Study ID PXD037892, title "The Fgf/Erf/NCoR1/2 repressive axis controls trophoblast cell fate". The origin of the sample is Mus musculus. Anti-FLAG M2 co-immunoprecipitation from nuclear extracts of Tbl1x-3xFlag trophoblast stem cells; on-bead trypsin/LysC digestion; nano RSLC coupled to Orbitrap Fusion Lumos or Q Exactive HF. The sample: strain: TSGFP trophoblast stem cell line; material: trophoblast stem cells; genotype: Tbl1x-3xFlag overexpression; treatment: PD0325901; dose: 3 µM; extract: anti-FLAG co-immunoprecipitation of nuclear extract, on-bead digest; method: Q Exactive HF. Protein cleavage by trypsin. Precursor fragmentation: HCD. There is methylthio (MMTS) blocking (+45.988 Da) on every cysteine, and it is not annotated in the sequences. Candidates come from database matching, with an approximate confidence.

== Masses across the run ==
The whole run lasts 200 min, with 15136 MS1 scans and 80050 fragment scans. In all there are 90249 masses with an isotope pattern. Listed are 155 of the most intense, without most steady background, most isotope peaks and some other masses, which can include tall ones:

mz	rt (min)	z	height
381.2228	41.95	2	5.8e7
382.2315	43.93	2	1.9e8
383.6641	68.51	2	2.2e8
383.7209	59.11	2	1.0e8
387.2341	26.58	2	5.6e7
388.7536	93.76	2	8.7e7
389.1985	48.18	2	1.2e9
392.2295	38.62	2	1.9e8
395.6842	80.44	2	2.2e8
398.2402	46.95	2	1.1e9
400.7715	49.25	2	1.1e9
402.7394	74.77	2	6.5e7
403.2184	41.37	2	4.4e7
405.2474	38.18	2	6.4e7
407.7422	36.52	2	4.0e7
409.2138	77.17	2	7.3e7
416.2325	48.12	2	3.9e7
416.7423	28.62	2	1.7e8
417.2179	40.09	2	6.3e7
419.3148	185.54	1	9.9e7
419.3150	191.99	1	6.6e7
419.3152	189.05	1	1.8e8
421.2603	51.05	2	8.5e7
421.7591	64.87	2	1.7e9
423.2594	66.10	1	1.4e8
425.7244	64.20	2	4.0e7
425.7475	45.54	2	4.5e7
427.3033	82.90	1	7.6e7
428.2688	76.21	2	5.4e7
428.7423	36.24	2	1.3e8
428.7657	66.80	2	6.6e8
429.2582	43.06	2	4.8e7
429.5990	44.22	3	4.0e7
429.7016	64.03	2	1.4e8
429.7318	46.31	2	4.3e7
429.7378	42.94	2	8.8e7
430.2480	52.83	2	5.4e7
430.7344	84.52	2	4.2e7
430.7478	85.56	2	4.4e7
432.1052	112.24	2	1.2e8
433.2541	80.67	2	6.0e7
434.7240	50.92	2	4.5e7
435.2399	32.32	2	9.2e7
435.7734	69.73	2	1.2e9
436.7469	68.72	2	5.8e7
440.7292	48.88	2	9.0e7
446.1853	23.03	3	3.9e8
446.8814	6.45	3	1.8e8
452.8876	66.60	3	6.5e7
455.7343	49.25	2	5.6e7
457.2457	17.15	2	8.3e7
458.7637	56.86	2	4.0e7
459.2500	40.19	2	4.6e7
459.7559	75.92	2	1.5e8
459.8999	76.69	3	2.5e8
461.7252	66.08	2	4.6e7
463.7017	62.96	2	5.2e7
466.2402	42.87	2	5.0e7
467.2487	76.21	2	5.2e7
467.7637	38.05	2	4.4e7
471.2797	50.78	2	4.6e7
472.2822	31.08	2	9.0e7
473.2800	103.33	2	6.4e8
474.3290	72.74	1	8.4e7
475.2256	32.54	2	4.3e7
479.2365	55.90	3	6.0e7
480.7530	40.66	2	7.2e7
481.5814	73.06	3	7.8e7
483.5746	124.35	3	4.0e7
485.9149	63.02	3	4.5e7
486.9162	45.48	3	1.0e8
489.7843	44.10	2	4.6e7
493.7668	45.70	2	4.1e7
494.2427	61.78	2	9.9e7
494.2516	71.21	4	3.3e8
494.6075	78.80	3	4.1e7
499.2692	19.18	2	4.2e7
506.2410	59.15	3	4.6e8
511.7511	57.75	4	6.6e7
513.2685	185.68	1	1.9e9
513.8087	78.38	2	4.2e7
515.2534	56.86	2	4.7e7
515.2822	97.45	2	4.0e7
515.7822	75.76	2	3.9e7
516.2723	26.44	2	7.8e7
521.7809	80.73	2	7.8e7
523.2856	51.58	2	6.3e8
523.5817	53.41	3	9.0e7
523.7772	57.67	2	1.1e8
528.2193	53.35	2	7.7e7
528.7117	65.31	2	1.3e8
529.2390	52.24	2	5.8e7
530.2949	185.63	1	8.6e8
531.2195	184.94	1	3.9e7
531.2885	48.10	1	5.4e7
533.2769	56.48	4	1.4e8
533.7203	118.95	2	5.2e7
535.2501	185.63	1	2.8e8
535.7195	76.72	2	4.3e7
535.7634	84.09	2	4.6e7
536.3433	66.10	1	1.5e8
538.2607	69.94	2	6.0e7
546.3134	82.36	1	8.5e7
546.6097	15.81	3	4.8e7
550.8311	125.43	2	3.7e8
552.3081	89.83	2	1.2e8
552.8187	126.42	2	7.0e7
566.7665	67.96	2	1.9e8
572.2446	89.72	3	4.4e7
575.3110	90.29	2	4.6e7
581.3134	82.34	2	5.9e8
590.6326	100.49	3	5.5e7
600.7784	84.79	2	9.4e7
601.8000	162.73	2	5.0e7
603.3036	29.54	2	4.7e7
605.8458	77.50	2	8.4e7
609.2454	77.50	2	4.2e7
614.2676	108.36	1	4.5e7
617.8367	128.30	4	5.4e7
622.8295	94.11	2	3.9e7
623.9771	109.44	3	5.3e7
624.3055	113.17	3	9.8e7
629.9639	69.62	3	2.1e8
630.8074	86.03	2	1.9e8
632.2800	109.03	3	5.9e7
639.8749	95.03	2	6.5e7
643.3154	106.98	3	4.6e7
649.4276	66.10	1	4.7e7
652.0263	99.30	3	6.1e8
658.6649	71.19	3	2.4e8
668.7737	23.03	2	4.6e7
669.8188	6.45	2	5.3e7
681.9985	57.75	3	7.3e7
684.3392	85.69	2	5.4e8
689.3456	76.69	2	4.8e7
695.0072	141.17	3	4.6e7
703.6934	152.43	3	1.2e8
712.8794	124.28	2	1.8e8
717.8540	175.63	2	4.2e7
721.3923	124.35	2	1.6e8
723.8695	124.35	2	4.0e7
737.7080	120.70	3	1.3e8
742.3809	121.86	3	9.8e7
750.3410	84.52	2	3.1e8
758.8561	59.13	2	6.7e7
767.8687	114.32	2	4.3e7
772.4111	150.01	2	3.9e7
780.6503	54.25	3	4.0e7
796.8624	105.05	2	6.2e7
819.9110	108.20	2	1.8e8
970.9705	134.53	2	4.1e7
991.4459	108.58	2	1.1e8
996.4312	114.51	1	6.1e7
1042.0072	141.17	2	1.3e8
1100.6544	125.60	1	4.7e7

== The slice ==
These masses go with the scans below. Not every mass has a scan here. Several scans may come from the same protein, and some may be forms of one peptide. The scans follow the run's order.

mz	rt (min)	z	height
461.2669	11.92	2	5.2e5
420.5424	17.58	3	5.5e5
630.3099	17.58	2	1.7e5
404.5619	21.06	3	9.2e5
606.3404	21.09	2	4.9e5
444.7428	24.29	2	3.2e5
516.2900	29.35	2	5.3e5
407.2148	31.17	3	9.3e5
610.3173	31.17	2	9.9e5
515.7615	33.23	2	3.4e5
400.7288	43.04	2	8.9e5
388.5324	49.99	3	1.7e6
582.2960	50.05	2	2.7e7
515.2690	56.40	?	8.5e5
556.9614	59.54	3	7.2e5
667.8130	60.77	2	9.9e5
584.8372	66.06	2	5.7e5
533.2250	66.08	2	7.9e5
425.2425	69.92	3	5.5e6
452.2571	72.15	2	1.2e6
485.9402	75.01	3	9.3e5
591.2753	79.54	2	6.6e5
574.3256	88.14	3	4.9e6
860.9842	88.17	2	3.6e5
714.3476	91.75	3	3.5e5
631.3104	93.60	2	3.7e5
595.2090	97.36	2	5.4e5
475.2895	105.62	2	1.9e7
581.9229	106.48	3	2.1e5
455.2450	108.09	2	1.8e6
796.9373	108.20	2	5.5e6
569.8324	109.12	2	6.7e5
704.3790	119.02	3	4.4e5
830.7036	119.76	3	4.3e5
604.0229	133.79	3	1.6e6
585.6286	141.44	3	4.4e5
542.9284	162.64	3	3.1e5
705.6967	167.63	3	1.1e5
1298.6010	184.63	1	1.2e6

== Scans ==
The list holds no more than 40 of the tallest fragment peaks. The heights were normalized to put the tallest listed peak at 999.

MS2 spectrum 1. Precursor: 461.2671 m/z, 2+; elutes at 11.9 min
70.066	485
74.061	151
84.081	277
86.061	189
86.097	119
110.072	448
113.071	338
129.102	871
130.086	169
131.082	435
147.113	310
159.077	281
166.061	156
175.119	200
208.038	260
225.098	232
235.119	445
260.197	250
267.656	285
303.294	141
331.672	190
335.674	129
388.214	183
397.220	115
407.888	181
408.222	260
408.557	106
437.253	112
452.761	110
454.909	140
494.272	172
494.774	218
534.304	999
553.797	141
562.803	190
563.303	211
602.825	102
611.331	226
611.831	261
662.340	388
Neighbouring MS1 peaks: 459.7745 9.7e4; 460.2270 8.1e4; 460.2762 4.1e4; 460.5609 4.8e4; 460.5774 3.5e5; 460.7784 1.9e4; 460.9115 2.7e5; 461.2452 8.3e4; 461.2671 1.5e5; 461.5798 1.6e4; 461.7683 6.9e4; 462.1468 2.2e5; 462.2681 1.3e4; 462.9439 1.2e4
Labelled peaks: 70.066 -> immonium P, 84.081 -> immonium K-17, 86.097 -> immonium L/I, 110.072 -> immonium H, 129.102 -> y1-18, 130.086 -> y1-17, 147.113 -> y1, 260.197 -> y2, 331.672 -> b6^2, 388.214 -> b7^2, 662.340 -> b6
First choice: HARPAELK (confidence 85%)
Protein: Calmodulin-regulated spectrin-associated protein 3 (Camsap3, Q80VC9)

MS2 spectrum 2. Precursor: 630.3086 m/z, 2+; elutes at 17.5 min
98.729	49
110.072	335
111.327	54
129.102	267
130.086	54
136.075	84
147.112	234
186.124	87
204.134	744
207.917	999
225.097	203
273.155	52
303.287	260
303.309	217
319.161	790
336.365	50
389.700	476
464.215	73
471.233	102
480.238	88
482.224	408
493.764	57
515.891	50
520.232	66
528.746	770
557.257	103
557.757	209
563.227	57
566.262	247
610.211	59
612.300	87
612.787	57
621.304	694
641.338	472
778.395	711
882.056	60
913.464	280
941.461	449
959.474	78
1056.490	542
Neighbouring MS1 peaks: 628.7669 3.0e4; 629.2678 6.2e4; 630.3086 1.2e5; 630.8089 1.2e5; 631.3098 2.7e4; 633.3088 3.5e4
Labelled peaks: 110.072 -> immonium H, 129.102 -> y1-18, 130.086 -> y1-17, 136.075 -> immonium Y, 147.112 -> y1, 186.124 -> y2-18, 204.134 -> y2, 319.161 -> y3, 389.700 -> b6^2, 464.215 -> y4-18, 471.233 -> b7^2, 482.224 -> y4, 520.232 -> b8-17^2, 528.746 -> b8^2, 557.257 -> b9^2, 621.304 -> parent-18^2, 641.338 -> b5, 778.395 -> b6, 913.464 -> a7, 941.461 -> b7, 1056.490 -> b8
First choice: RQNLEHYN[Deamidated]GK (confidence 99%)
Protein: Sickle tail protein (Skt, A2AQ25)

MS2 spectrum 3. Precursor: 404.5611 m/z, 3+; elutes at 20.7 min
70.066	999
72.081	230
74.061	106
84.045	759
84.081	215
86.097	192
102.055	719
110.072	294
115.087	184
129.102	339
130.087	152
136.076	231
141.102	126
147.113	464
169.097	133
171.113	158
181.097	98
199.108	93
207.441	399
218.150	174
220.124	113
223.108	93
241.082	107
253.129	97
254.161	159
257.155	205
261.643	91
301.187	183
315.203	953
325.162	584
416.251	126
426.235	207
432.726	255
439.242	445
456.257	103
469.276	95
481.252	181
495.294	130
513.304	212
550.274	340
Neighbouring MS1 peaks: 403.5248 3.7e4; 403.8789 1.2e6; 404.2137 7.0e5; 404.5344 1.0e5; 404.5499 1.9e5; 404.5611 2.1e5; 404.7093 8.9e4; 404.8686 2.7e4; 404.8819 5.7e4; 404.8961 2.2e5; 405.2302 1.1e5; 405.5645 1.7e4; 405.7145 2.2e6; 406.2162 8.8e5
Labelled peaks: 70.066 -> immonium P, 72.081 -> immonium V, 74.061 -> y1^2, 84.081 -> immonium K-17, 129.102 -> y1-18, 130.087 -> y1-17, 147.113 -> y1, 301.187 -> y3, 456.257 -> b6, 469.276 -> y5
First choice: KAAGGAVSTPAPGK (confidence 90%)
Protein: Nucleolar and coiled-body phosphoprotein 1 (Nolc1, E9Q5C9)

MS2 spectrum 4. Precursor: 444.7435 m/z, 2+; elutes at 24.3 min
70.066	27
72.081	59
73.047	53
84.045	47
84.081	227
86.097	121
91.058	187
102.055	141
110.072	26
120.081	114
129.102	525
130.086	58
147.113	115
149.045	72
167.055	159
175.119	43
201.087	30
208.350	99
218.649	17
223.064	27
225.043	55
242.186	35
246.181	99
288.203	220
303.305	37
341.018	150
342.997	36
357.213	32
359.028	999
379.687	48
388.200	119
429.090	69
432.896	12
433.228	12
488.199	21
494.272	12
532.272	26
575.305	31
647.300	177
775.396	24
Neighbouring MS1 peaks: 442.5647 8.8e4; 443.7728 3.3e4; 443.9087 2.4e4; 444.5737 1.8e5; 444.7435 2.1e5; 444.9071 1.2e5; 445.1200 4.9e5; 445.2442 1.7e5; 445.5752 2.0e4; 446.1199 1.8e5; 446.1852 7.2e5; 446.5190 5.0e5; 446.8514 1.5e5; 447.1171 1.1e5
Labelled peaks: 84.045 -> immonium E-18, 84.081 -> immonium K-17, 86.097 -> immonium L/I, 102.055 -> immonium E, 175.119 -> y1, 242.186 -> b2, 288.203 -> y2, 357.213 -> b3, 379.687 -> y6-17^2, 388.200 -> y6^2, 532.272 -> y4, 647.300 -> y5, 775.396 -> y6
First choice: LKDEDLR (confidence 95%)
Protein: DnaJ homolog subfamily C member 10 (Dnajc10, Q9DC23) (or a close relative)

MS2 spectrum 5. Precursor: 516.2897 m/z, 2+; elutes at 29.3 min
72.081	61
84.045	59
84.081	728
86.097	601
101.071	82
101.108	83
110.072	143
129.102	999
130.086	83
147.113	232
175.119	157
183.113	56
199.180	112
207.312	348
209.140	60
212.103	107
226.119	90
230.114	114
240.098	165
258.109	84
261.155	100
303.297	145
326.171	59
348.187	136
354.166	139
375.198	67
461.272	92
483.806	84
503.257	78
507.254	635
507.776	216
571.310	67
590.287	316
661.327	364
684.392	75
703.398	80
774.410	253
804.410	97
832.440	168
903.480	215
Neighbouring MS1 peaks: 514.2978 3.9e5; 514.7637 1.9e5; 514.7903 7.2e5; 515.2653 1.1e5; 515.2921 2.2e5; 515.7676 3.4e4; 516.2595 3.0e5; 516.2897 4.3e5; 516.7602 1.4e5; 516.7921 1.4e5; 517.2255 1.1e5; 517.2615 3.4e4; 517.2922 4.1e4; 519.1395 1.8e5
Labelled peaks: 84.045 -> immonium E-18, 84.081 -> immonium K-17, 86.097 -> immonium L/I, 101.108 -> a1, 129.102 -> y1-18, 130.086 -> y1-17, 147.113 -> y1, 183.113 -> b2-17, 261.155 -> y2, 348.187 -> y3, 461.272 -> y4, 507.776 -> parent-17^2, 571.310 -> b5, 684.392 -> b6, 703.398 -> y6, 832.440 -> y7, 903.480 -> y8
First choice: KAELEISNK (confidence 99%)
Protein: Sickle tail protein (Skt, A2AQ25)
Probably mixed in: QELASQAER/2 at m/z 516.26, with 175.119 -> y1, 258.109 -> b2, 375.198 -> y3, 503.257 -> y4, 590.287 -> y5, 661.327 -> y6, 774.410 -> y7

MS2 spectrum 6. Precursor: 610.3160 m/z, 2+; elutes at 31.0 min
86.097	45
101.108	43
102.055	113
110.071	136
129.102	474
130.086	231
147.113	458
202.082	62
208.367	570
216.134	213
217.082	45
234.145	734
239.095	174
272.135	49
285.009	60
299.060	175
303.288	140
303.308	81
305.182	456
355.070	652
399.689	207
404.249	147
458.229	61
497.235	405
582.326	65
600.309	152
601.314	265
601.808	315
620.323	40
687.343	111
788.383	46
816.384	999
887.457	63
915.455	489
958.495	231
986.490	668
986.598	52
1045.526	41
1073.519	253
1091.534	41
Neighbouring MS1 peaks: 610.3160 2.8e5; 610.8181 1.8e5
Labelled peaks: 86.097 -> immonium L/I, 101.108 -> immonium K, 102.055 -> immonium E, 129.102 -> y1-18, 130.086 -> y1-17, 147.113 -> y1, 216.134 -> y2-18, 217.082 -> SE internal, 234.145 -> y2, 272.135 -> b2, 305.182 -> y3, 399.689 -> b7-18^2, 404.249 -> y4, 458.229 -> b8^2, 600.309 -> b5, 601.314 -> parent-18^2, 601.808 -> parent-17^2, 620.323 -> y6, 687.343 -> b6, 788.383 -> a7, 816.384 -> b7, 887.457 -> a8, 915.455 -> b8, 958.495 -> a9, 986.490 -> b9, 1045.526 -> a10, 1073.519 -> b10
First choice: RDSQLSEVASK (confidence 99%)
Protein: Nucleolar and coiled-body phosphoprotein 1 (Nolc1, E9Q5C9)

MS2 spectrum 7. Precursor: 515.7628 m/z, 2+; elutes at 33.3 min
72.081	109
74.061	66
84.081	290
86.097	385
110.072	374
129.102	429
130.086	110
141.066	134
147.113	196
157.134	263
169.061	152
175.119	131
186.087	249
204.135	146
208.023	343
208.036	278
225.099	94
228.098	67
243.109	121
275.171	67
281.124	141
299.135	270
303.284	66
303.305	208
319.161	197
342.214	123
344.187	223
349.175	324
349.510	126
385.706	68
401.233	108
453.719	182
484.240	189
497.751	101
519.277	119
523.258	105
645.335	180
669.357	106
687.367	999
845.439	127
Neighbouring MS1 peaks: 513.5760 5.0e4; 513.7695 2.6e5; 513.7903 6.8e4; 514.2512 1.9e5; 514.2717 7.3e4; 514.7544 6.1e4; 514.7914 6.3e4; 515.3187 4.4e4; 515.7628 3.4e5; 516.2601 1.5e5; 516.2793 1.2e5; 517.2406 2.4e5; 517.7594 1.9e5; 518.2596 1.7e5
Labelled peaks: 74.061 -> immonium T, 84.081 -> immonium K-17, 86.097 -> immonium L/I, 129.102 -> y1-18, 130.086 -> y1-17, 147.113 -> y1, 169.061 -> b2-17, 186.087 -> b2, 204.135 -> y2, 225.099 -> b3-18, 243.109 -> b3, 319.161 -> y3, 344.187 -> y7^2, 385.706 -> y8-18^2, 484.240 -> PASLN[Deamidated] internal, 519.277 -> y5, 669.357 -> y7-18, 687.367 -> y7, 845.439 -> y9
First choice: ANGTPASLN[Deamidated]GK (confidence 99%)
Protein: Nucleolar and coiled-body phosphoprotein 1 (Nolc1, E9Q5C9)

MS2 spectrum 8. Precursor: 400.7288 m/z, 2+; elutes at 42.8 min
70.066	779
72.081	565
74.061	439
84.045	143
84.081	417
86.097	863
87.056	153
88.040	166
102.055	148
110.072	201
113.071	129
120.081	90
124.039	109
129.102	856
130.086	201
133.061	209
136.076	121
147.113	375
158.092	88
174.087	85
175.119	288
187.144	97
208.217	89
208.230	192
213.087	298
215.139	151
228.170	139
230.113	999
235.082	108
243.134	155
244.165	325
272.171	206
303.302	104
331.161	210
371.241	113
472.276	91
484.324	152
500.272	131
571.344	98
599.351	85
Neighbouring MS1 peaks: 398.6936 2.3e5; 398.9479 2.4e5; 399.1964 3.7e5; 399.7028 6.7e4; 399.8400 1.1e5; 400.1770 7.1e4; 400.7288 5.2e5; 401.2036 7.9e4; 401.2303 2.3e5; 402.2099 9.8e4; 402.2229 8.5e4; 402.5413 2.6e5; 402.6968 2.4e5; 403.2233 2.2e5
Labelled peaks: 70.066 -> immonium P, 72.081 -> immonium V, 74.061 -> immonium T, 84.045 -> immonium E-18, 84.081 -> immonium K-17, 86.097 -> immonium L/I, 87.056 -> immonium N, 102.055 -> immonium E, 133.061 -> y1, 213.087 -> y2-17, 215.139 -> LE-28 internal, 228.170 -> b2, 230.113 -> y2, 243.134 -> LE internal, 331.161 -> y3, 472.276 -> KLET internal, 571.344 -> b5
First choice: VKLETPN (confidence 90%)
Protein: Nucleolar and coiled-body phosphoprotein 1 (Nolc1, E9Q5C9)

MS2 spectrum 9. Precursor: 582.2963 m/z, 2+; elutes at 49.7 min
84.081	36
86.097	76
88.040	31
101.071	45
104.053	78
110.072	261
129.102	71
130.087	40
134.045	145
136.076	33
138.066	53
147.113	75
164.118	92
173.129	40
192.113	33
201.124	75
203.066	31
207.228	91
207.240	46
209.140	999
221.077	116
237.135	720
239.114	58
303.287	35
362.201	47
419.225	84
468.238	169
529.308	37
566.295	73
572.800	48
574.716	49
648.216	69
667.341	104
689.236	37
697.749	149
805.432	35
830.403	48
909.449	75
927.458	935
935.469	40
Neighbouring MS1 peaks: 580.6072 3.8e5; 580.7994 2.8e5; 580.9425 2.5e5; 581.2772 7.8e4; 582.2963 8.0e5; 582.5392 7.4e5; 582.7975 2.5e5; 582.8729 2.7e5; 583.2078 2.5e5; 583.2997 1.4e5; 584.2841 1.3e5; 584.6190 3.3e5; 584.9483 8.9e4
Labelled peaks: 86.097 -> immonium L/I, 88.040 -> a1, 110.072 -> immonium H, 201.124 -> a2, 362.201 -> y7^2, 468.238 -> y9^2, 529.308 -> y5, 935.469 -> y9
First choice: DLPDGHAVSPR (confidence 90%)
Protein: Calmodulin-regulated spectrin-associated protein 3 (Camsap3, Q80VC9)

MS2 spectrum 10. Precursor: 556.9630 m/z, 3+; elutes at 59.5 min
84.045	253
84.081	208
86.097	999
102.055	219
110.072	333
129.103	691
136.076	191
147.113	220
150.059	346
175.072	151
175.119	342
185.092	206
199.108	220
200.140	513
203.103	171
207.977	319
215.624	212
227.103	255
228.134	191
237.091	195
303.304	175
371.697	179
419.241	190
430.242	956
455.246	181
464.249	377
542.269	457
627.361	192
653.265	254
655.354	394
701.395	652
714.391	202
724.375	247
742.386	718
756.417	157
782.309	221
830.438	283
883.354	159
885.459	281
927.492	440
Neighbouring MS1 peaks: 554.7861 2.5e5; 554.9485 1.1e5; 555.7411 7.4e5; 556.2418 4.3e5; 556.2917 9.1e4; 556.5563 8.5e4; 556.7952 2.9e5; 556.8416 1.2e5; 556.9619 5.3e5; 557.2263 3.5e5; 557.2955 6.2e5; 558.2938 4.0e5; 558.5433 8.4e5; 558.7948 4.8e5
Labelled peaks: 84.045 -> immonium E-18, 86.097 -> immonium L/I, 102.055 -> immonium E, 175.119 -> y1, 185.092 -> SP internal, 199.108 -> PE-28 internal, 215.624 -> y4^2, 227.103 -> PE internal, 371.697 -> b6^2, 430.242 -> y4, 455.246 -> y9-18^2, 464.249 -> y9^2, 542.269 -> b4, 627.361 -> a5, 655.354 -> b5, 701.395 -> y7, 714.391 -> a6, 724.375 -> b6-18, 742.386 -> b6, 830.438 -> y8, 927.492 -> y9
First choice: RQEQLSPEGTLPASR (confidence 99%)
Protein: Sickle tail protein (Skt, A2AQ25)

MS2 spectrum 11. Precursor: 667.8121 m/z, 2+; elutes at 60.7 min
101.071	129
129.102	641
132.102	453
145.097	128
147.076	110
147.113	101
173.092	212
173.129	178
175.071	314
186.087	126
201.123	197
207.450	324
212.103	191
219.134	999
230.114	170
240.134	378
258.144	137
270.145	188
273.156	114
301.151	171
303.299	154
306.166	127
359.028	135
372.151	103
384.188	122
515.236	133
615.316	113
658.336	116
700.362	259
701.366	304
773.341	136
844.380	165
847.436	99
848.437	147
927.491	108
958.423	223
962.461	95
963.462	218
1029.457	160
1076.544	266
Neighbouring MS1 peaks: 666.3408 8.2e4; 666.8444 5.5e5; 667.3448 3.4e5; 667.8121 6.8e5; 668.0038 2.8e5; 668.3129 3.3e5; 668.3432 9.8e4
Labelled peaks: 101.071 -> immonium Q, 132.102 -> y1, 145.097 -> a2, 147.076 -> SS-28 internal, 173.092 -> b2, 175.071 -> SS internal, 186.087 -> AN internal, 201.123 -> y2-18, 212.103 -> b3-18, 219.134 -> y2, 230.114 -> b3, 273.156 -> a4, 301.151 -> b4, 306.166 -> y3, 372.151 -> QQD internal, 384.188 -> b5-18, 773.341 -> b8, 844.380 -> b9, 958.423 -> b10, 1029.457 -> b11
First choice: ATGATQQDANASSL (confidence 99%)
Protein: Nucleolar and coiled-body phosphoprotein 1 (Nolc1, E9Q5C9)

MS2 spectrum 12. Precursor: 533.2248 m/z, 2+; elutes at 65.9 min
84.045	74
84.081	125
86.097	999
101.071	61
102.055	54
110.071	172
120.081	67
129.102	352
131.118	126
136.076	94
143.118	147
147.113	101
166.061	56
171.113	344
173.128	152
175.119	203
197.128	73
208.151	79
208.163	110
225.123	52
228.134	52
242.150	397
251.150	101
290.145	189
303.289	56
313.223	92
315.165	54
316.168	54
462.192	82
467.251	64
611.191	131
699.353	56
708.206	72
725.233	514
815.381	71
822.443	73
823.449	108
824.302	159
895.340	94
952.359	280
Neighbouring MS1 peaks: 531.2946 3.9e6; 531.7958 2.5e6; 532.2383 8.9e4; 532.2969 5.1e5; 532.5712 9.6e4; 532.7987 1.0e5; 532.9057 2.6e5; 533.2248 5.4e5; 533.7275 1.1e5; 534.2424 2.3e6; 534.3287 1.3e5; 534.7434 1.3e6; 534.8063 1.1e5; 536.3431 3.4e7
Labelled peaks: 86.097 -> immonium L/I, 143.118 -> a2, 171.113 -> b2, 175.119 -> y1, 228.134 -> GAV internal, 242.150 -> b3, 290.145 -> y2, 462.192 -> y4, 611.191 -> y5, 708.206 -> y6-17, 725.233 -> y6, 824.302 -> y7, 895.340 -> y8, 952.359 -> y9
First choice: IGAVNCGDDR (confidence 99%)
Protein: DnaJ homolog subfamily C member 10 (Dnajc10, Q9DC23)

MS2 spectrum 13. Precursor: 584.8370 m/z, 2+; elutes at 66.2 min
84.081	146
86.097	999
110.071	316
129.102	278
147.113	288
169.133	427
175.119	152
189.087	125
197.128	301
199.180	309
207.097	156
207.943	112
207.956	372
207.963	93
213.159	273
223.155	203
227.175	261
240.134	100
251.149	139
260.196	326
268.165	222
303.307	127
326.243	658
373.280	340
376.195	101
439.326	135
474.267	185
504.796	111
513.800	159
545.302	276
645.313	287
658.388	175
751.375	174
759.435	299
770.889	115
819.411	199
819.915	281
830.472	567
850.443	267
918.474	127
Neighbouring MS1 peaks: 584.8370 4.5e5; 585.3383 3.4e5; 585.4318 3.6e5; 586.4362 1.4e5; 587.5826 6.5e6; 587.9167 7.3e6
Labelled peaks: 86.097 -> immonium L/I, 175.119 -> y1, 240.134 -> b3, 268.165 -> APV internal, 474.267 -> y4, 504.796 -> y10-18^2, 513.800 -> y10^2, 545.302 -> y5, 658.388 -> y6, 759.435 -> y7, 830.472 -> y8
First choice: AAPVATLAPTTR (confidence 99%)
Protein: Calmodulin-regulated spectrin-associated protein 3 (Camsap3, Q80VC9)

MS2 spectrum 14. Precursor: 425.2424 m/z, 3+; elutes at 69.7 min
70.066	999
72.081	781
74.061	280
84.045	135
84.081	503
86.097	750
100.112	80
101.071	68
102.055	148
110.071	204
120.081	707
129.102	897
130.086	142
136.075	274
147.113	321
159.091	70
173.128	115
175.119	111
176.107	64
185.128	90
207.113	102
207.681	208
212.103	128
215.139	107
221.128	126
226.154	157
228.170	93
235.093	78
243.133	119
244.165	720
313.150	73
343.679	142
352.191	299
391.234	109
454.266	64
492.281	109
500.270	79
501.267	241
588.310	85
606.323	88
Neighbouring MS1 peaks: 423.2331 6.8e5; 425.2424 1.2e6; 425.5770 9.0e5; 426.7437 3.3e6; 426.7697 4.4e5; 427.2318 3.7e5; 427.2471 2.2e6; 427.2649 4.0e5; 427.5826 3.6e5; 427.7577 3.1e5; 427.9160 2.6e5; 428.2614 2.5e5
Labelled peaks: 70.066 -> immonium P, 72.081 -> immonium V, 74.061 -> y1^2, 84.045 -> immonium E-18, 84.081 -> immonium K-17, 86.097 -> immonium L/I, 102.055 -> immonium E, 120.081 -> immonium F, 129.102 -> y1-18, 130.086 -> y1-17, 147.113 -> y1, 212.103 -> PN internal, 215.139 -> LE-28 internal, 226.154 -> y2-18, 228.170 -> b2, 243.133 -> LE internal, 244.165 -> y2, 313.150 -> TPN internal, 343.679 -> y6-17^2, 352.191 -> y6^2, 391.234 -> y3, 492.281 -> y4, 588.310 -> y5-18, 606.323 -> y5
First choice: VKLETPNTFPK (confidence 99%)
Protein: Nucleolar and coiled-body phosphoprotein 1 (Nolc1, E9Q5C9)

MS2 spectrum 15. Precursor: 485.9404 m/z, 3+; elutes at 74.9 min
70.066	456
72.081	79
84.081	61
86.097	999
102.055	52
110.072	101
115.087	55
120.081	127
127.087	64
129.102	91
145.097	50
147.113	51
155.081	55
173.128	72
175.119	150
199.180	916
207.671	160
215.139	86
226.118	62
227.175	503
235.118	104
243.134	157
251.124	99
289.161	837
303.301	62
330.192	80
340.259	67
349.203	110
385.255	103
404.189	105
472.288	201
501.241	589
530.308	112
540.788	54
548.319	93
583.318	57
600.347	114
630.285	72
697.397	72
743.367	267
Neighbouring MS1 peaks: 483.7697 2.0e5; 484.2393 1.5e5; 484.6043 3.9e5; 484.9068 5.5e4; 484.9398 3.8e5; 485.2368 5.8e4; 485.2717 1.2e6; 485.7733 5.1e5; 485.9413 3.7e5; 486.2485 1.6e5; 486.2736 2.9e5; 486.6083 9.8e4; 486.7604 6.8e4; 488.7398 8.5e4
Labelled peaks: 70.066 -> immonium P, 86.097 -> immonium L/I, 110.072 -> immonium H, 175.119 -> y1, 235.118 -> b2, 330.192 -> b3-18, 349.203 -> y6^2, 385.255 -> y3, 472.288 -> y4, 530.308 -> b5-18, 548.319 -> b5, 583.318 -> y5-17, 600.347 -> y5, 697.397 -> y6
First choice: HPLLSPGGPQSPLR (confidence 99%)
Protein: Calmodulin-regulated spectrin-associated protein 3 (Camsap3, Q80VC9)

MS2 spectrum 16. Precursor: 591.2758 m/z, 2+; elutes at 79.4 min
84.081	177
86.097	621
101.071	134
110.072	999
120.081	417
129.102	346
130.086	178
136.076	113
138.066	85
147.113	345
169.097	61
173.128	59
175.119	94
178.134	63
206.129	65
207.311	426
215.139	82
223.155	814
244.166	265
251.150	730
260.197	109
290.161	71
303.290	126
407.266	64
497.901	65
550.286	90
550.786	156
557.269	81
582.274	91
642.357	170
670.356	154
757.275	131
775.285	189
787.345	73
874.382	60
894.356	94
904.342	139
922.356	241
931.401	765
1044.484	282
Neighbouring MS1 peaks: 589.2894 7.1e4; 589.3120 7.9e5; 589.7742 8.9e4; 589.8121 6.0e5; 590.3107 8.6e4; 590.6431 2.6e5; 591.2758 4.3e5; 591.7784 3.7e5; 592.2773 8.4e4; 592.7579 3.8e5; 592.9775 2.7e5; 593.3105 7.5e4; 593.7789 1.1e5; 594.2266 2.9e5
Labelled peaks: 84.081 -> immonium K-17, 86.097 -> immonium L/I, 110.072 -> immonium H, 120.081 -> immonium F, 129.102 -> y1-18, 130.086 -> y1-17, 147.113 -> y1, 223.155 -> a2, 251.150 -> b2, 260.197 -> y2, 290.161 -> b3-18, 407.266 -> y3, 582.274 -> parent-18^2, 757.275 -> b8-18, 775.285 -> b8, 787.345 -> y7, 874.382 -> y8, 894.356 -> a9, 904.342 -> b9-18, 922.356 -> b9, 931.401 -> y9, 1044.484 -> y10
First choice: HLGSSCGSFIK (confidence 99%)
Protein: Steroid hormone receptor ERR2 (Esrrb, Q61539)

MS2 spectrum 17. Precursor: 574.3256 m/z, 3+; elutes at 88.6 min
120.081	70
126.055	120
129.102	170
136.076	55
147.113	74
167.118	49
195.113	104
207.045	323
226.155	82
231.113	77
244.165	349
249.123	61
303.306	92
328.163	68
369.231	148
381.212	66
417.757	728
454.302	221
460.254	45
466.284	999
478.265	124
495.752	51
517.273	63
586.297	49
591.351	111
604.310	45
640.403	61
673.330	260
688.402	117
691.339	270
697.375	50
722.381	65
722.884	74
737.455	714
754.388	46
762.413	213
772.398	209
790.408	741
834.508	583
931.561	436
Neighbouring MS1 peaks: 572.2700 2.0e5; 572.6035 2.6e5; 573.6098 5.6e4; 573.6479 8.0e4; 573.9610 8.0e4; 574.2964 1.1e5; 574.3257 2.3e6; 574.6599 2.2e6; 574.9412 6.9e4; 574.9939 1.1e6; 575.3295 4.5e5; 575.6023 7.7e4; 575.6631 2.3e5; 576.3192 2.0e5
Labelled peaks: 120.081 -> b3-18^2, 129.102 -> y1-18, 136.076 -> immonium Y, 147.113 -> y1, 167.118 -> PP-28 internal, 195.113 -> PP internal, 226.155 -> y2-18, 244.165 -> y2, 369.231 -> y7^2, 381.212 -> SVPP internal, 417.757 -> y8^2, 454.302 -> y4, 466.284 -> y9^2, 478.265 -> PPPSV internal, 517.273 -> b5, 586.297 -> b6-18, 591.351 -> PPSVPL internal, 604.310 -> b6, 640.403 -> y6, 673.330 -> b7-18, 691.339 -> b7, 737.455 -> y7, 762.413 -> a8, 772.398 -> b8-18, 790.408 -> b8, 834.508 -> y8, 931.561 -> y9
First choice: KAGPYSSVPPPSVPLPK (confidence 99%)
Protein: Nucleolar and coiled-body phosphoprotein 1 (Nolc1, E9Q5C9)

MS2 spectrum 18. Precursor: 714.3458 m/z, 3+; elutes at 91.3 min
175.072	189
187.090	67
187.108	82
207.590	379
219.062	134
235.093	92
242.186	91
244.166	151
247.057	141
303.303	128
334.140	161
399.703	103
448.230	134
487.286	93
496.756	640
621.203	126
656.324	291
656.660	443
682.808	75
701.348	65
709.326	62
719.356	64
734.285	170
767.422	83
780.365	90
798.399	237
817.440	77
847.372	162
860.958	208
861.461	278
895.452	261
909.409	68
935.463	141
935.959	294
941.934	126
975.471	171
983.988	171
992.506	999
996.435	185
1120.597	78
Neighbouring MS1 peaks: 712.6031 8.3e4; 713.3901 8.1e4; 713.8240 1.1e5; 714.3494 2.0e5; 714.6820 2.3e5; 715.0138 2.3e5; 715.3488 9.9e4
Labelled peaks: 175.072 -> b2, 219.062 -> PC-28 internal, 242.186 -> LK internal, 244.166 -> y2, 247.057 -> PC internal, 399.703 -> y8^2, 448.230 -> y9^2, 496.756 -> y10^2, 621.203 -> PCSTGE internal, 656.324 -> y19^3, 656.660 -> y19^3 13C, 701.348 -> y7, 798.399 -> y8, 817.440 -> y16^2, 860.958 -> y17^2, 861.461 -> y17^2 13C, 895.452 -> y9, 935.463 -> y18^2, 935.959 -> y18^2 13C, 975.471 -> y10-17, 983.988 -> y19^2, 992.506 -> y10, 1120.597 -> y11
First choice: SSPCSTGEILKPPPPSEGSPK (confidence 99%)
Protein: Calmodulin-regulated spectrin-associated protein 3 (Camsap3, Q80VC9)

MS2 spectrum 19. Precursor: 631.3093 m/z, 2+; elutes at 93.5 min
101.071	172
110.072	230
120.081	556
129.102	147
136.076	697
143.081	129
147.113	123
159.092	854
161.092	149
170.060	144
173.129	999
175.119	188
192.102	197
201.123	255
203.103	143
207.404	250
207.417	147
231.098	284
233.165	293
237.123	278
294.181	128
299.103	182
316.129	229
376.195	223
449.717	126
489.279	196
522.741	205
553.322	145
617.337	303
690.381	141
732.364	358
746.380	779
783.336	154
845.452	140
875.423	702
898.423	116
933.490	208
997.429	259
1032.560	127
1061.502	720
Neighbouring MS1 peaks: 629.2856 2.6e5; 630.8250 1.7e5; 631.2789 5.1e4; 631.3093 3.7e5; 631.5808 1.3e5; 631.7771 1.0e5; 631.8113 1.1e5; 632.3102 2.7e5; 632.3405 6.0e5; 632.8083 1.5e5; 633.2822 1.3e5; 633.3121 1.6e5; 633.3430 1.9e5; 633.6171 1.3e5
Labelled peaks: 101.071 -> immonium Q, 159.092 -> immonium W, 173.129 -> a2, 175.119 -> y1, 201.123 -> b2, 316.129 -> WE internal, 376.195 -> y3, 489.279 -> y4, 522.741 -> y8-17^2, 617.337 -> y5, 746.380 -> y6, 875.423 -> y7, 1061.502 -> y8
First choice: SIWEEQINSR (confidence 99%)
Protein: DnaJ homolog subfamily C member 10 (Dnajc10, Q9DC23)

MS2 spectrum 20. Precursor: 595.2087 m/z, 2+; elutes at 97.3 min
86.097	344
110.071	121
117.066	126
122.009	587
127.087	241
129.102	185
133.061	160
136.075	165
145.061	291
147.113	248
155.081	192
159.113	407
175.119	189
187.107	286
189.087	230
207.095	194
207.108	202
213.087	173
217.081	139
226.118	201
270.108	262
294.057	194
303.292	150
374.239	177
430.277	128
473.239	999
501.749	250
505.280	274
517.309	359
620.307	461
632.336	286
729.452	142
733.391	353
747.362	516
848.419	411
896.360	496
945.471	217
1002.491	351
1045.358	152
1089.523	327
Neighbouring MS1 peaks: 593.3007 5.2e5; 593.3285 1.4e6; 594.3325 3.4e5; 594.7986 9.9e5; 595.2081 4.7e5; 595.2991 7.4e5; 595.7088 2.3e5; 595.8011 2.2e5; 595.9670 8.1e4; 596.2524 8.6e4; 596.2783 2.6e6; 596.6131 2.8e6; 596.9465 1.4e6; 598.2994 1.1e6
Labelled peaks: 86.097 -> immonium L/I, 117.066 -> a2, 145.061 -> b2, 175.119 -> y1, 294.057 -> b3, 430.277 -> y4, 517.309 -> y5, 632.336 -> y6, 747.362 -> y7, 896.360 -> y8, 1045.358 -> y9
First choice: SGCCDDSALAR (confidence 99%)
Protein: Calmodulin-regulated spectrin-associated protein 3 (Camsap3, Q80VC9)
Probably mixed in: VSGPDLDMNLK/2 at m/z 594.80, with 147.113 -> y1, 187.107 -> b2, 374.239 -> y3, 505.280 -> y4, 620.307 -> y5, 733.391 -> y6, 848.419 -> y7, 945.471 -> y8, 1002.491 -> y9, 1089.523 -> y10

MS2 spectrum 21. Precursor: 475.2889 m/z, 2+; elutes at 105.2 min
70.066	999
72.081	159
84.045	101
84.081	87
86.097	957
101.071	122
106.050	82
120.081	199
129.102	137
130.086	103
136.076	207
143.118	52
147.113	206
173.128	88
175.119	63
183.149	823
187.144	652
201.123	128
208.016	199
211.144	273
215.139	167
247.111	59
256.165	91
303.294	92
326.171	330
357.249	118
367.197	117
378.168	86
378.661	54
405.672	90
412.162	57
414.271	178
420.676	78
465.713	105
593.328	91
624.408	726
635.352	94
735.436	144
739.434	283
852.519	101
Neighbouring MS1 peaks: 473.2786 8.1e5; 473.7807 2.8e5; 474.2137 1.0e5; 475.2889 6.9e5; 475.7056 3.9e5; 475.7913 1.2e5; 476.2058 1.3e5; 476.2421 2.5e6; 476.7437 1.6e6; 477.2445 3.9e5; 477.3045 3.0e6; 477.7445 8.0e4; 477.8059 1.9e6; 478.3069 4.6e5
Labelled peaks: 70.066 -> immonium P, 84.081 -> immonium K-17, 86.097 -> immonium L/I, 129.102 -> y1-18, 130.086 -> y1-17, 147.113 -> y1, 183.149 -> a2, 211.144 -> b2, 326.171 -> b3, 357.249 -> y3, 414.271 -> y4, 593.328 -> b6, 624.408 -> y6, 739.434 -> y7, 852.519 -> y8
First choice: PLDPLGPLK (confidence 90%)
Protein: Nuclear receptor corepressor 2 (Ncor2, Q9WU42)

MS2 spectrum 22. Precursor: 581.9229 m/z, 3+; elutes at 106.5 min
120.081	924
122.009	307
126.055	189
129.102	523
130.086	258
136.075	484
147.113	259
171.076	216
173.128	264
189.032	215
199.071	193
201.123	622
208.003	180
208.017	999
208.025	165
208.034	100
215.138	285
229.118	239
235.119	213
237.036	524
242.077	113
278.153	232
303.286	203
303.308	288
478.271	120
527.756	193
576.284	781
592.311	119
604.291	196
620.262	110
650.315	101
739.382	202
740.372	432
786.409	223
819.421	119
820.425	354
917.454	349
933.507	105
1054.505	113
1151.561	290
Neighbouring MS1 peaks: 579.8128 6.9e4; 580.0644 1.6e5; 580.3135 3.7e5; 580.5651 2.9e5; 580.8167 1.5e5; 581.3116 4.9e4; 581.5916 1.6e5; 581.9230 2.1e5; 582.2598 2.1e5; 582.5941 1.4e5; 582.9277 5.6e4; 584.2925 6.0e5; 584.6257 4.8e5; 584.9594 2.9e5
Labelled peaks: 237.036 -> a2, 527.756 -> y9^2, 576.284 -> y10^2, 740.372 -> y14^2, 786.409 -> y7, 917.454 -> y8, 1054.505 -> y9, 1151.561 -> y10
First choice: DCGASLPHMAQEVSPR (confidence 90%)
Protein: Sickle tail protein (Skt, A2AQ25)

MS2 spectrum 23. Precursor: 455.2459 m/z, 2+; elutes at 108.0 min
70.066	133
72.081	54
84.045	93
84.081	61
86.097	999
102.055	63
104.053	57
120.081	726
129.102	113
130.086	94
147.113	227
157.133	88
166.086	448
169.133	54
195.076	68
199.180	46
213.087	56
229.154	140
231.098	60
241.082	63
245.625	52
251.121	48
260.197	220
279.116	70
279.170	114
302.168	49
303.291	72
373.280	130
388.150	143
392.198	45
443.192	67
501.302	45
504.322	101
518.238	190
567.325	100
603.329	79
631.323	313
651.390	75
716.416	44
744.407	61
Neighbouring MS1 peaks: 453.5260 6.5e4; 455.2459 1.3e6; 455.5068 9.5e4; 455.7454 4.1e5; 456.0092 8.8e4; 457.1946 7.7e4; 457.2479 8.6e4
Labelled peaks: 84.045 -> immonium E-18, 84.081 -> immonium K-17, 86.097 -> immonium L/I, 102.055 -> a1, 104.053 -> immonium M, 120.081 -> immonium F, 129.102 -> y1-18, 130.086 -> y1-17, 147.113 -> y1, 231.098 -> a2, 241.082 -> b2-18, 251.121 -> FM-28 internal, 260.197 -> y2, 279.116 -> FM internal, 373.280 -> y3, 388.150 -> b3-18, 392.198 -> FMI internal, 504.322 -> y4, 651.390 -> y5
First choice: EEFMILK (confidence 90%)
Protein: Steroid hormone receptor ERR2 (Esrrb, Q61539)

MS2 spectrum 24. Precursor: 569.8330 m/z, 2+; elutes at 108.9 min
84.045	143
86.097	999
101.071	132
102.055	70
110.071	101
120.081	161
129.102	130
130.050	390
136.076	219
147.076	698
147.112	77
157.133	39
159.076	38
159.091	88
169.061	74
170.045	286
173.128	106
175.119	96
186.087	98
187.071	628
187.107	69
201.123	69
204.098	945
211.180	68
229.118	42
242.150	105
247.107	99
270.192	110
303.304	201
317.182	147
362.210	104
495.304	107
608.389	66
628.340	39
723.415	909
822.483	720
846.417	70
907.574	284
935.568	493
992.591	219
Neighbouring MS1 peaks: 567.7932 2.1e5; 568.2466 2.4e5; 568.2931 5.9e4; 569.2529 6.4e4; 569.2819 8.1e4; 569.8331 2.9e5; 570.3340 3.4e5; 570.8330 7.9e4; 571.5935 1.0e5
Labelled peaks: 84.045 -> immonium Q-17, 86.097 -> immonium L/I, 101.071 -> immonium Q, 130.050 -> y1-17, 147.076 -> y1, 186.087 -> y2-18, 187.071 -> y2-17, 201.123 -> ID-28 internal, 204.098 -> y2, 229.118 -> ID internal, 242.150 -> GAI internal, 270.192 -> b2, 317.182 -> y3, 362.210 -> b7^2, 495.304 -> b5, 608.389 -> b6, 723.415 -> b7, 822.483 -> b8, 907.574 -> a9, 935.568 -> b9, 992.591 -> b10
First choice: RLPGAIDVIGQ (confidence 99%)
Protein: Pre-mRNA 3'-end-processing factor FIP1 (Fip1l1, Q9D824)

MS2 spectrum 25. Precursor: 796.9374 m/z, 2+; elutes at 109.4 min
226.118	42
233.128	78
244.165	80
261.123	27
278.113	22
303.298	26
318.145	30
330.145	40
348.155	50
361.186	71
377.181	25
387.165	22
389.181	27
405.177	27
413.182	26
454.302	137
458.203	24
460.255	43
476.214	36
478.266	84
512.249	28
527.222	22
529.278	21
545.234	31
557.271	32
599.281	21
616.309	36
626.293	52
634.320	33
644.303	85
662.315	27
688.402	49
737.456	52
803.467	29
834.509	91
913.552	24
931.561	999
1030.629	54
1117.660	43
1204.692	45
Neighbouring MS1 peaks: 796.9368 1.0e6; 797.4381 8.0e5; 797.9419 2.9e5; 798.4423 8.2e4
Against scan 17, the neutral mass is about 128.09 Da lighter. Shared peaks include scan 17's y2, y4, y7, y8 and y9. Shifted by that mass: that scan's b5 to 389.181 (b4 here), b6 to 476.214 (b5 here), b8 to 662.315 (b7 here).
Labelled peaks: 226.118 -> b3, 233.128 -> PY-28 internal, 244.165 -> y2, 261.123 -> PY internal, 318.145 -> GPY internal, 330.145 -> PYS-18 internal, 348.155 -> PYS internal, 361.186 -> a4, 389.181 -> b4, 405.177 -> GPYS internal, 454.302 -> y4, 458.203 -> b5-18, 476.214 -> b5, 478.266 -> PPPSV internal, 545.234 -> b6-18, 634.320 -> a7, 644.303 -> b7-18, 662.315 -> b7, 737.456 -> y7, 834.509 -> y8, 913.552 -> y9-18, 931.561 -> y9, 1030.629 -> y10, 1117.660 -> y11, 1204.692 -> y12
First choice: AGPYSSVPPPSVPLPK (confidence 99%)
Protein: Nucleolar and coiled-body phosphoprotein 1 (Nolc1, E9Q5C9)

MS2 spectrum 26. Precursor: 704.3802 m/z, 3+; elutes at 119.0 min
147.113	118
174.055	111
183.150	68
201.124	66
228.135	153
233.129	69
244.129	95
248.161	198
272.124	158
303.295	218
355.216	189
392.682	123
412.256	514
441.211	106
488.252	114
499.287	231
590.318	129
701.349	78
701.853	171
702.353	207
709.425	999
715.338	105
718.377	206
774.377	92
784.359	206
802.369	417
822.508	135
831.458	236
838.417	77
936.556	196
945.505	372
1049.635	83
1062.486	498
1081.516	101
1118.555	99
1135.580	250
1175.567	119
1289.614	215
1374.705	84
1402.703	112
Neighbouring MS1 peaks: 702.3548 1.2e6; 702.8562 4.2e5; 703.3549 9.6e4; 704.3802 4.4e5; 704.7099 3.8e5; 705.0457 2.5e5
Labelled peaks: 147.113 -> y1, 201.124 -> y2-17, 228.135 -> LN internal, 355.216 -> y7^2, 392.682 -> b7-18^2, 412.256 -> y4, 441.211 -> b8-18^2, 488.252 -> PYLN internal, 499.287 -> y5, 701.853 -> b12^2, 702.353 -> b12^2 13C, 709.425 -> y7, 715.338 -> b6, 774.377 -> a7, 784.359 -> b7-18, 802.369 -> b7, 822.508 -> y8, 936.556 -> y9, 1049.635 -> y10, 1062.486 -> b9, 1175.567 -> b10, 1289.614 -> b11, 1374.705 -> a12, 1402.703 -> b12
First choice: RLDSENSPYLNLPISPPAK (confidence 90%)
Protein: Steroid hormone receptor ERR2 (Esrrb, Q61539)

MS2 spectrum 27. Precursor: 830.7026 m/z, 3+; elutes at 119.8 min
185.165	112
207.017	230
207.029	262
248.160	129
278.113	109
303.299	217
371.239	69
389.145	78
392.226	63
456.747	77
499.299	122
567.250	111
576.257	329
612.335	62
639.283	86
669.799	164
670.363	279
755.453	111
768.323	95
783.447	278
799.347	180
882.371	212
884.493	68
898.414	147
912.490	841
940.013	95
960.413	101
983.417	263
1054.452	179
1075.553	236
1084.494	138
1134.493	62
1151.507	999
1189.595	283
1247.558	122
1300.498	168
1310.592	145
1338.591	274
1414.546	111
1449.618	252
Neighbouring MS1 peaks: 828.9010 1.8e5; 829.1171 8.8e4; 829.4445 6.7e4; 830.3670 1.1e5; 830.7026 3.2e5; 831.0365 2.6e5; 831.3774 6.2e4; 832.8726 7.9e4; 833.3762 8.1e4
Labelled peaks: 248.160 -> y2, 278.113 -> YN internal, 371.239 -> b3, 392.226 -> b7^2, 456.747 -> b8^2, 499.299 -> b4, 567.250 -> y10-18^2, 576.257 -> y10^2, 639.283 -> y5, 669.799 -> b11^2, 670.363 -> b6, 755.453 -> a7, 768.323 -> y6, 783.447 -> b7, 882.371 -> y7, 884.493 -> a8, 912.490 -> b8, 983.417 -> y8, 1054.452 -> y9, 1075.553 -> b9, 1151.507 -> y10, 1189.595 -> b10, 1300.498 -> y11, 1310.592 -> a11, 1338.591 -> b11, 1414.546 -> y12
First choice: RTIQGNIEYNCPATNECEITK isolated at M+1 (confidence 99%)
Protein: Steroid hormone receptor ERR2 (Esrrb, Q61539)

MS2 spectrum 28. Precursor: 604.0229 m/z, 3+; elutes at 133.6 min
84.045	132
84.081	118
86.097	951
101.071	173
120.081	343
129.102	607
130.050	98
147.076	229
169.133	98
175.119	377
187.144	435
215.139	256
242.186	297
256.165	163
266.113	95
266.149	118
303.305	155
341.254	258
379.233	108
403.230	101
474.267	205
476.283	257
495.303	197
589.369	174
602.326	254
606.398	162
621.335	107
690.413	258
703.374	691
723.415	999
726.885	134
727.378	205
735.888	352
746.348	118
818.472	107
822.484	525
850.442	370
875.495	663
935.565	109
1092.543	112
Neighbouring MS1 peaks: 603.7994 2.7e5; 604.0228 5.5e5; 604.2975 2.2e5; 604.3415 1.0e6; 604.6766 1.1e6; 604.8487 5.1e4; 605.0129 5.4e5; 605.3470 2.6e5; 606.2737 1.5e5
Compared with scan 24, this peptide measures about 671.40 Da heavier. Shared peaks include that scan's b5, b7, b8 and b9. Moved by the same mass: that scan's y1 to 818.472 (y7 here), y2 to 875.495 (y8 here).
Labelled peaks: 84.045 -> immonium Q-17, 86.097 -> immonium L/I, 101.071 -> immonium Q, 175.119 -> y1, 187.144 -> TI-28 internal, 215.139 -> TI internal, 403.230 -> b8-17^2, 476.283 -> y4, 495.303 -> b5, 589.369 -> y5, 690.413 -> y6, 723.415 -> b7, 818.472 -> y7, 822.484 -> b8, 875.495 -> y8, 935.565 -> b9
First choice: RLPGAIDVIGQTITISR (confidence 99%)
Protein: Pre-mRNA 3'-end-processing factor FIP1 (Fip1l1, Q9D824)

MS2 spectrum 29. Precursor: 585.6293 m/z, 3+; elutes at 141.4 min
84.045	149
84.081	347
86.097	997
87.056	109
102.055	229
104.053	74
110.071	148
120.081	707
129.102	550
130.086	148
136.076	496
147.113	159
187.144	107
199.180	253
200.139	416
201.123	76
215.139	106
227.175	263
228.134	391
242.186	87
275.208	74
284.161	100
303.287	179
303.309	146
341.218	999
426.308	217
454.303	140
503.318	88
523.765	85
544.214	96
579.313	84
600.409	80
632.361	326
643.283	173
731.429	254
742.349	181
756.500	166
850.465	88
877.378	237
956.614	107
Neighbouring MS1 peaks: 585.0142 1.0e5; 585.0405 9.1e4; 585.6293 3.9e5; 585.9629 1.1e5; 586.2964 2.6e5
Labelled peaks: 84.045 -> immonium E-18, 84.081 -> immonium K-17, 86.097 -> immonium L/I, 102.055 -> immonium E, 120.081 -> immonium F, 129.102 -> y1-18, 130.086 -> y1-17, 147.113 -> y1, 242.186 -> b2, 275.208 -> y2, 503.318 -> y4, 632.361 -> y5, 731.429 -> y6, 877.378 -> b7
First choice: KLCELEDFVEDLKK (confidence 99%)
Protein: Sickle tail protein (Skt, A2AQ25)

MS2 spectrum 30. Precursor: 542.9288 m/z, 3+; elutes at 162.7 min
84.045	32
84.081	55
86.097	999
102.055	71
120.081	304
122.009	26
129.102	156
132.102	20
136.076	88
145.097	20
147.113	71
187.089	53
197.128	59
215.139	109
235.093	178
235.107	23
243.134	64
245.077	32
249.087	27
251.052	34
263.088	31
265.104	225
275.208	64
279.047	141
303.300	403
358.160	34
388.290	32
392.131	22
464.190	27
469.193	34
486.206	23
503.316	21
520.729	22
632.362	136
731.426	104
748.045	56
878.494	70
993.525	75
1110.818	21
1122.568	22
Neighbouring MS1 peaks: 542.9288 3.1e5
Compared with scan 29, this peptide measures about 128.10 Da lighter. Shared peaks include scan 29's y1, y2, y4, y5 and y6.
Labelled peaks: 84.045 -> immonium E-18, 84.081 -> immonium K-17, 86.097 -> immonium L/I, 102.055 -> immonium E, 120.081 -> immonium F, 129.102 -> y1-18, 147.113 -> y1, 215.139 -> EL-28 internal, 235.093 -> a2, 243.134 -> EL internal, 245.077 -> b2-18, 251.052 -> CE-28 internal, 263.088 -> b2, 275.208 -> y2, 279.047 -> CE internal, 358.160 -> LED internal, 388.290 -> y3, 392.131 -> b3, 503.316 -> y4, 632.362 -> y5, 731.426 -> y6, 878.494 -> y7, 993.525 -> y8, 1122.568 -> y9
First choice: LCELEDFVEDLKK (confidence 99%)
Protein: Sickle tail protein (Skt, A2AQ25)

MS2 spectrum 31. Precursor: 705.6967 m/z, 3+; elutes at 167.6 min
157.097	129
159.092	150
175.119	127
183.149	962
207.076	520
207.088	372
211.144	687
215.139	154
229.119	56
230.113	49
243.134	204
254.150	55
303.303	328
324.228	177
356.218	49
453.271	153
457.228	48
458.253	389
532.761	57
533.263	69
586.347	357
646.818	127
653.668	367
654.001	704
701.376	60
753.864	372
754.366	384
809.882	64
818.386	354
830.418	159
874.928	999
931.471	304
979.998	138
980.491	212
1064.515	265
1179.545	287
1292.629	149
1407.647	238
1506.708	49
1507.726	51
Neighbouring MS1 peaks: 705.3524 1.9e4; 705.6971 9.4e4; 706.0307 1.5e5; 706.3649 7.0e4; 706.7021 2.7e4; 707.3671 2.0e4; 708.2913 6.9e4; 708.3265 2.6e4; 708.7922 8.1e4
Labelled peaks: 157.097 -> b2, 159.092 -> immonium W, 175.119 -> y1, 183.149 -> PL-28 internal, 211.144 -> PL internal, 215.139 -> LE-28 internal, 229.119 -> EV internal, 243.134 -> LE internal, 254.150 -> b3, 324.228 -> PLL internal, 356.218 -> LLE internal, 453.271 -> PLLE internal, 457.228 -> LEVD internal, 458.253 -> y3, 532.761 -> y8^2, 533.263 -> y8^2 13C, 586.347 -> y4, 646.818 -> y10^2, 653.668 -> y16^3, 654.001 -> y16^3 13C, 701.376 -> y5, 753.864 -> y12^2, 754.366 -> y12^2 13C, 818.386 -> y13^2, 830.418 -> y6, 874.928 -> y14^2, 931.471 -> y15^2, 979.998 -> y16^2, 1064.515 -> y8, 1179.545 -> y9, 1292.629 -> y10, 1407.647 -> y11
First choice: GVPLLEVDLDSFEDKPWR (confidence 99%)
Protein: Pre-mRNA 3'-end-processing factor FIP1 (Fip1l1, Q9D824)

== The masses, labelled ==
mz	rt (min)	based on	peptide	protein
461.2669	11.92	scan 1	HARPAELK	Camsap3
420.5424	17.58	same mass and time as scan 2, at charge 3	RQNLEHYN[Deamidated]GK	Skt
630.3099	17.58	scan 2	RQNLEHYN[Deamidated]GK	Skt
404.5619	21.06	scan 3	KAAGGAVSTPAPGK	Nolc1
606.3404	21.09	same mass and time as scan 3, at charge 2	KAAGGAVSTPAPGK	Nolc1
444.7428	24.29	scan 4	LKDEDLR	Dnajc10 (or a close relative)
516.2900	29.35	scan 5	KAELEISNK	Skt
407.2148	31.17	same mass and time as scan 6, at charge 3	RDSQLSEVASK	Nolc1
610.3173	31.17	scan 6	RDSQLSEVASK	Nolc1
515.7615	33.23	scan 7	ANGTPASLN[Deamidated]GK	Nolc1
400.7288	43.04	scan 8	VKLETPN	Nolc1
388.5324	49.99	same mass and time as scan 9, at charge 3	DLPDGHAVSPR	Camsap3
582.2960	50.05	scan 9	DLPDGHAVSPR	Camsap3
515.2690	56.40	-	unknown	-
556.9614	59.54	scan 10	RQEQLSPEGTLPASR	Skt
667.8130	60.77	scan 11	ATGATQQDANASSL	Nolc1
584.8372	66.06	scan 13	AAPVATLAPTTR	Camsap3
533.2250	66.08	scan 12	IGAVNCGDDR	Dnajc10
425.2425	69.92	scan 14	VKLETPNTFPK	Nolc1
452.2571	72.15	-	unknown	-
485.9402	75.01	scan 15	HPLLSPGGPQSPLR	Camsap3
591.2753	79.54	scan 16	HLGSSCGSFIK	Esrrb
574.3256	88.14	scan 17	KAGPYSSVPPPSVPLPK	Nolc1
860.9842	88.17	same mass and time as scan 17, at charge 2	KAGPYSSVPPPSVPLPK	Nolc1
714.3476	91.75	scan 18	SSPCSTGEILKPPPPSEGSPK	Camsap3
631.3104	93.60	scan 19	SIWEEQINSR	Dnajc10
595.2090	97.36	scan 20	SGCCDDSALAR	Camsap3
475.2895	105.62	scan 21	PLDPLGPLK	Ncor2
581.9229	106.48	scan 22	DCGASLPHMAQEVSPR	Skt
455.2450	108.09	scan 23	EEFMILK	Esrrb
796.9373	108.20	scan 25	AGPYSSVPPPSVPLPK	Nolc1
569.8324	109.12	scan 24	RLPGAIDVIGQ	Fip1l1
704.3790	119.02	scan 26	RLDSENSPYLNLPISPPAK	Esrrb
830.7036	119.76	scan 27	RTIQGNIEYNCPATNECEITK isolated at M+1	Esrrb
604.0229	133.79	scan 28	RLPGAIDVIGQTITISR	Fip1l1
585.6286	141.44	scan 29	KLCELEDFVEDLKK	Skt
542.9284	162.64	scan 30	LCELEDFVEDLKK	Skt
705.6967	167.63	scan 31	GVPLLEVDLDSFEDKPWR	Fip1l1
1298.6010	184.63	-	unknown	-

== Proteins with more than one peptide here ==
- Scans 1, 9, 13, 15, 18 and 20: 6 peptides of Calmodulin-regulated spectrin-associated protein 3 (Camsap3, Q80VC9). These scans cover residues 326-336, 358-371, 530-550, 781-788, 953-964 and 1023-1033 of its 1252 residues.
- Scans 2, 5, 10, 22, 29 and 30: 6 peptides of Sickle tail protein (Skt, A2AQ25). These scans cover residues 680-688, 724-737, 981-990, 1642-1656 and 1700-1715 of its 1946 residues.
- Scans 3, 6, 7, 8, 11, 14, 17 and 25: 8 peptides of Nucleolar and coiled-body phosphoprotein 1 (Nolc1, E9Q5C9). These scans cover residues 23-33, 37-50, 294-310, 496-509, 548-558 and 606-616 of its 702 residues.
- Scans 4, 12 and 19: 3 peptides of DnaJ homolog subfamily C member 10 (Dnajc10, Q9DC23). These scans cover residues 87-93, 181-190 and 757-766 of its 793 residues. 1 of the peptides could also come from a close relative.
- Scans 16, 23, 26 and 27: 4 peptides of Steroid hormone receptor ERR2 (Esrrb, Q61539). These scans cover residues 7-17, 129-149, 188-206 and 339-345 of its 433 residues.
- Scans 24, 28 and 31: 3 peptides of Pre-mRNA 3'-end-processing factor FIP1 (Fip1l1, Q9D824). These scans cover residues 148-165 and 285-301 of its 581 residues.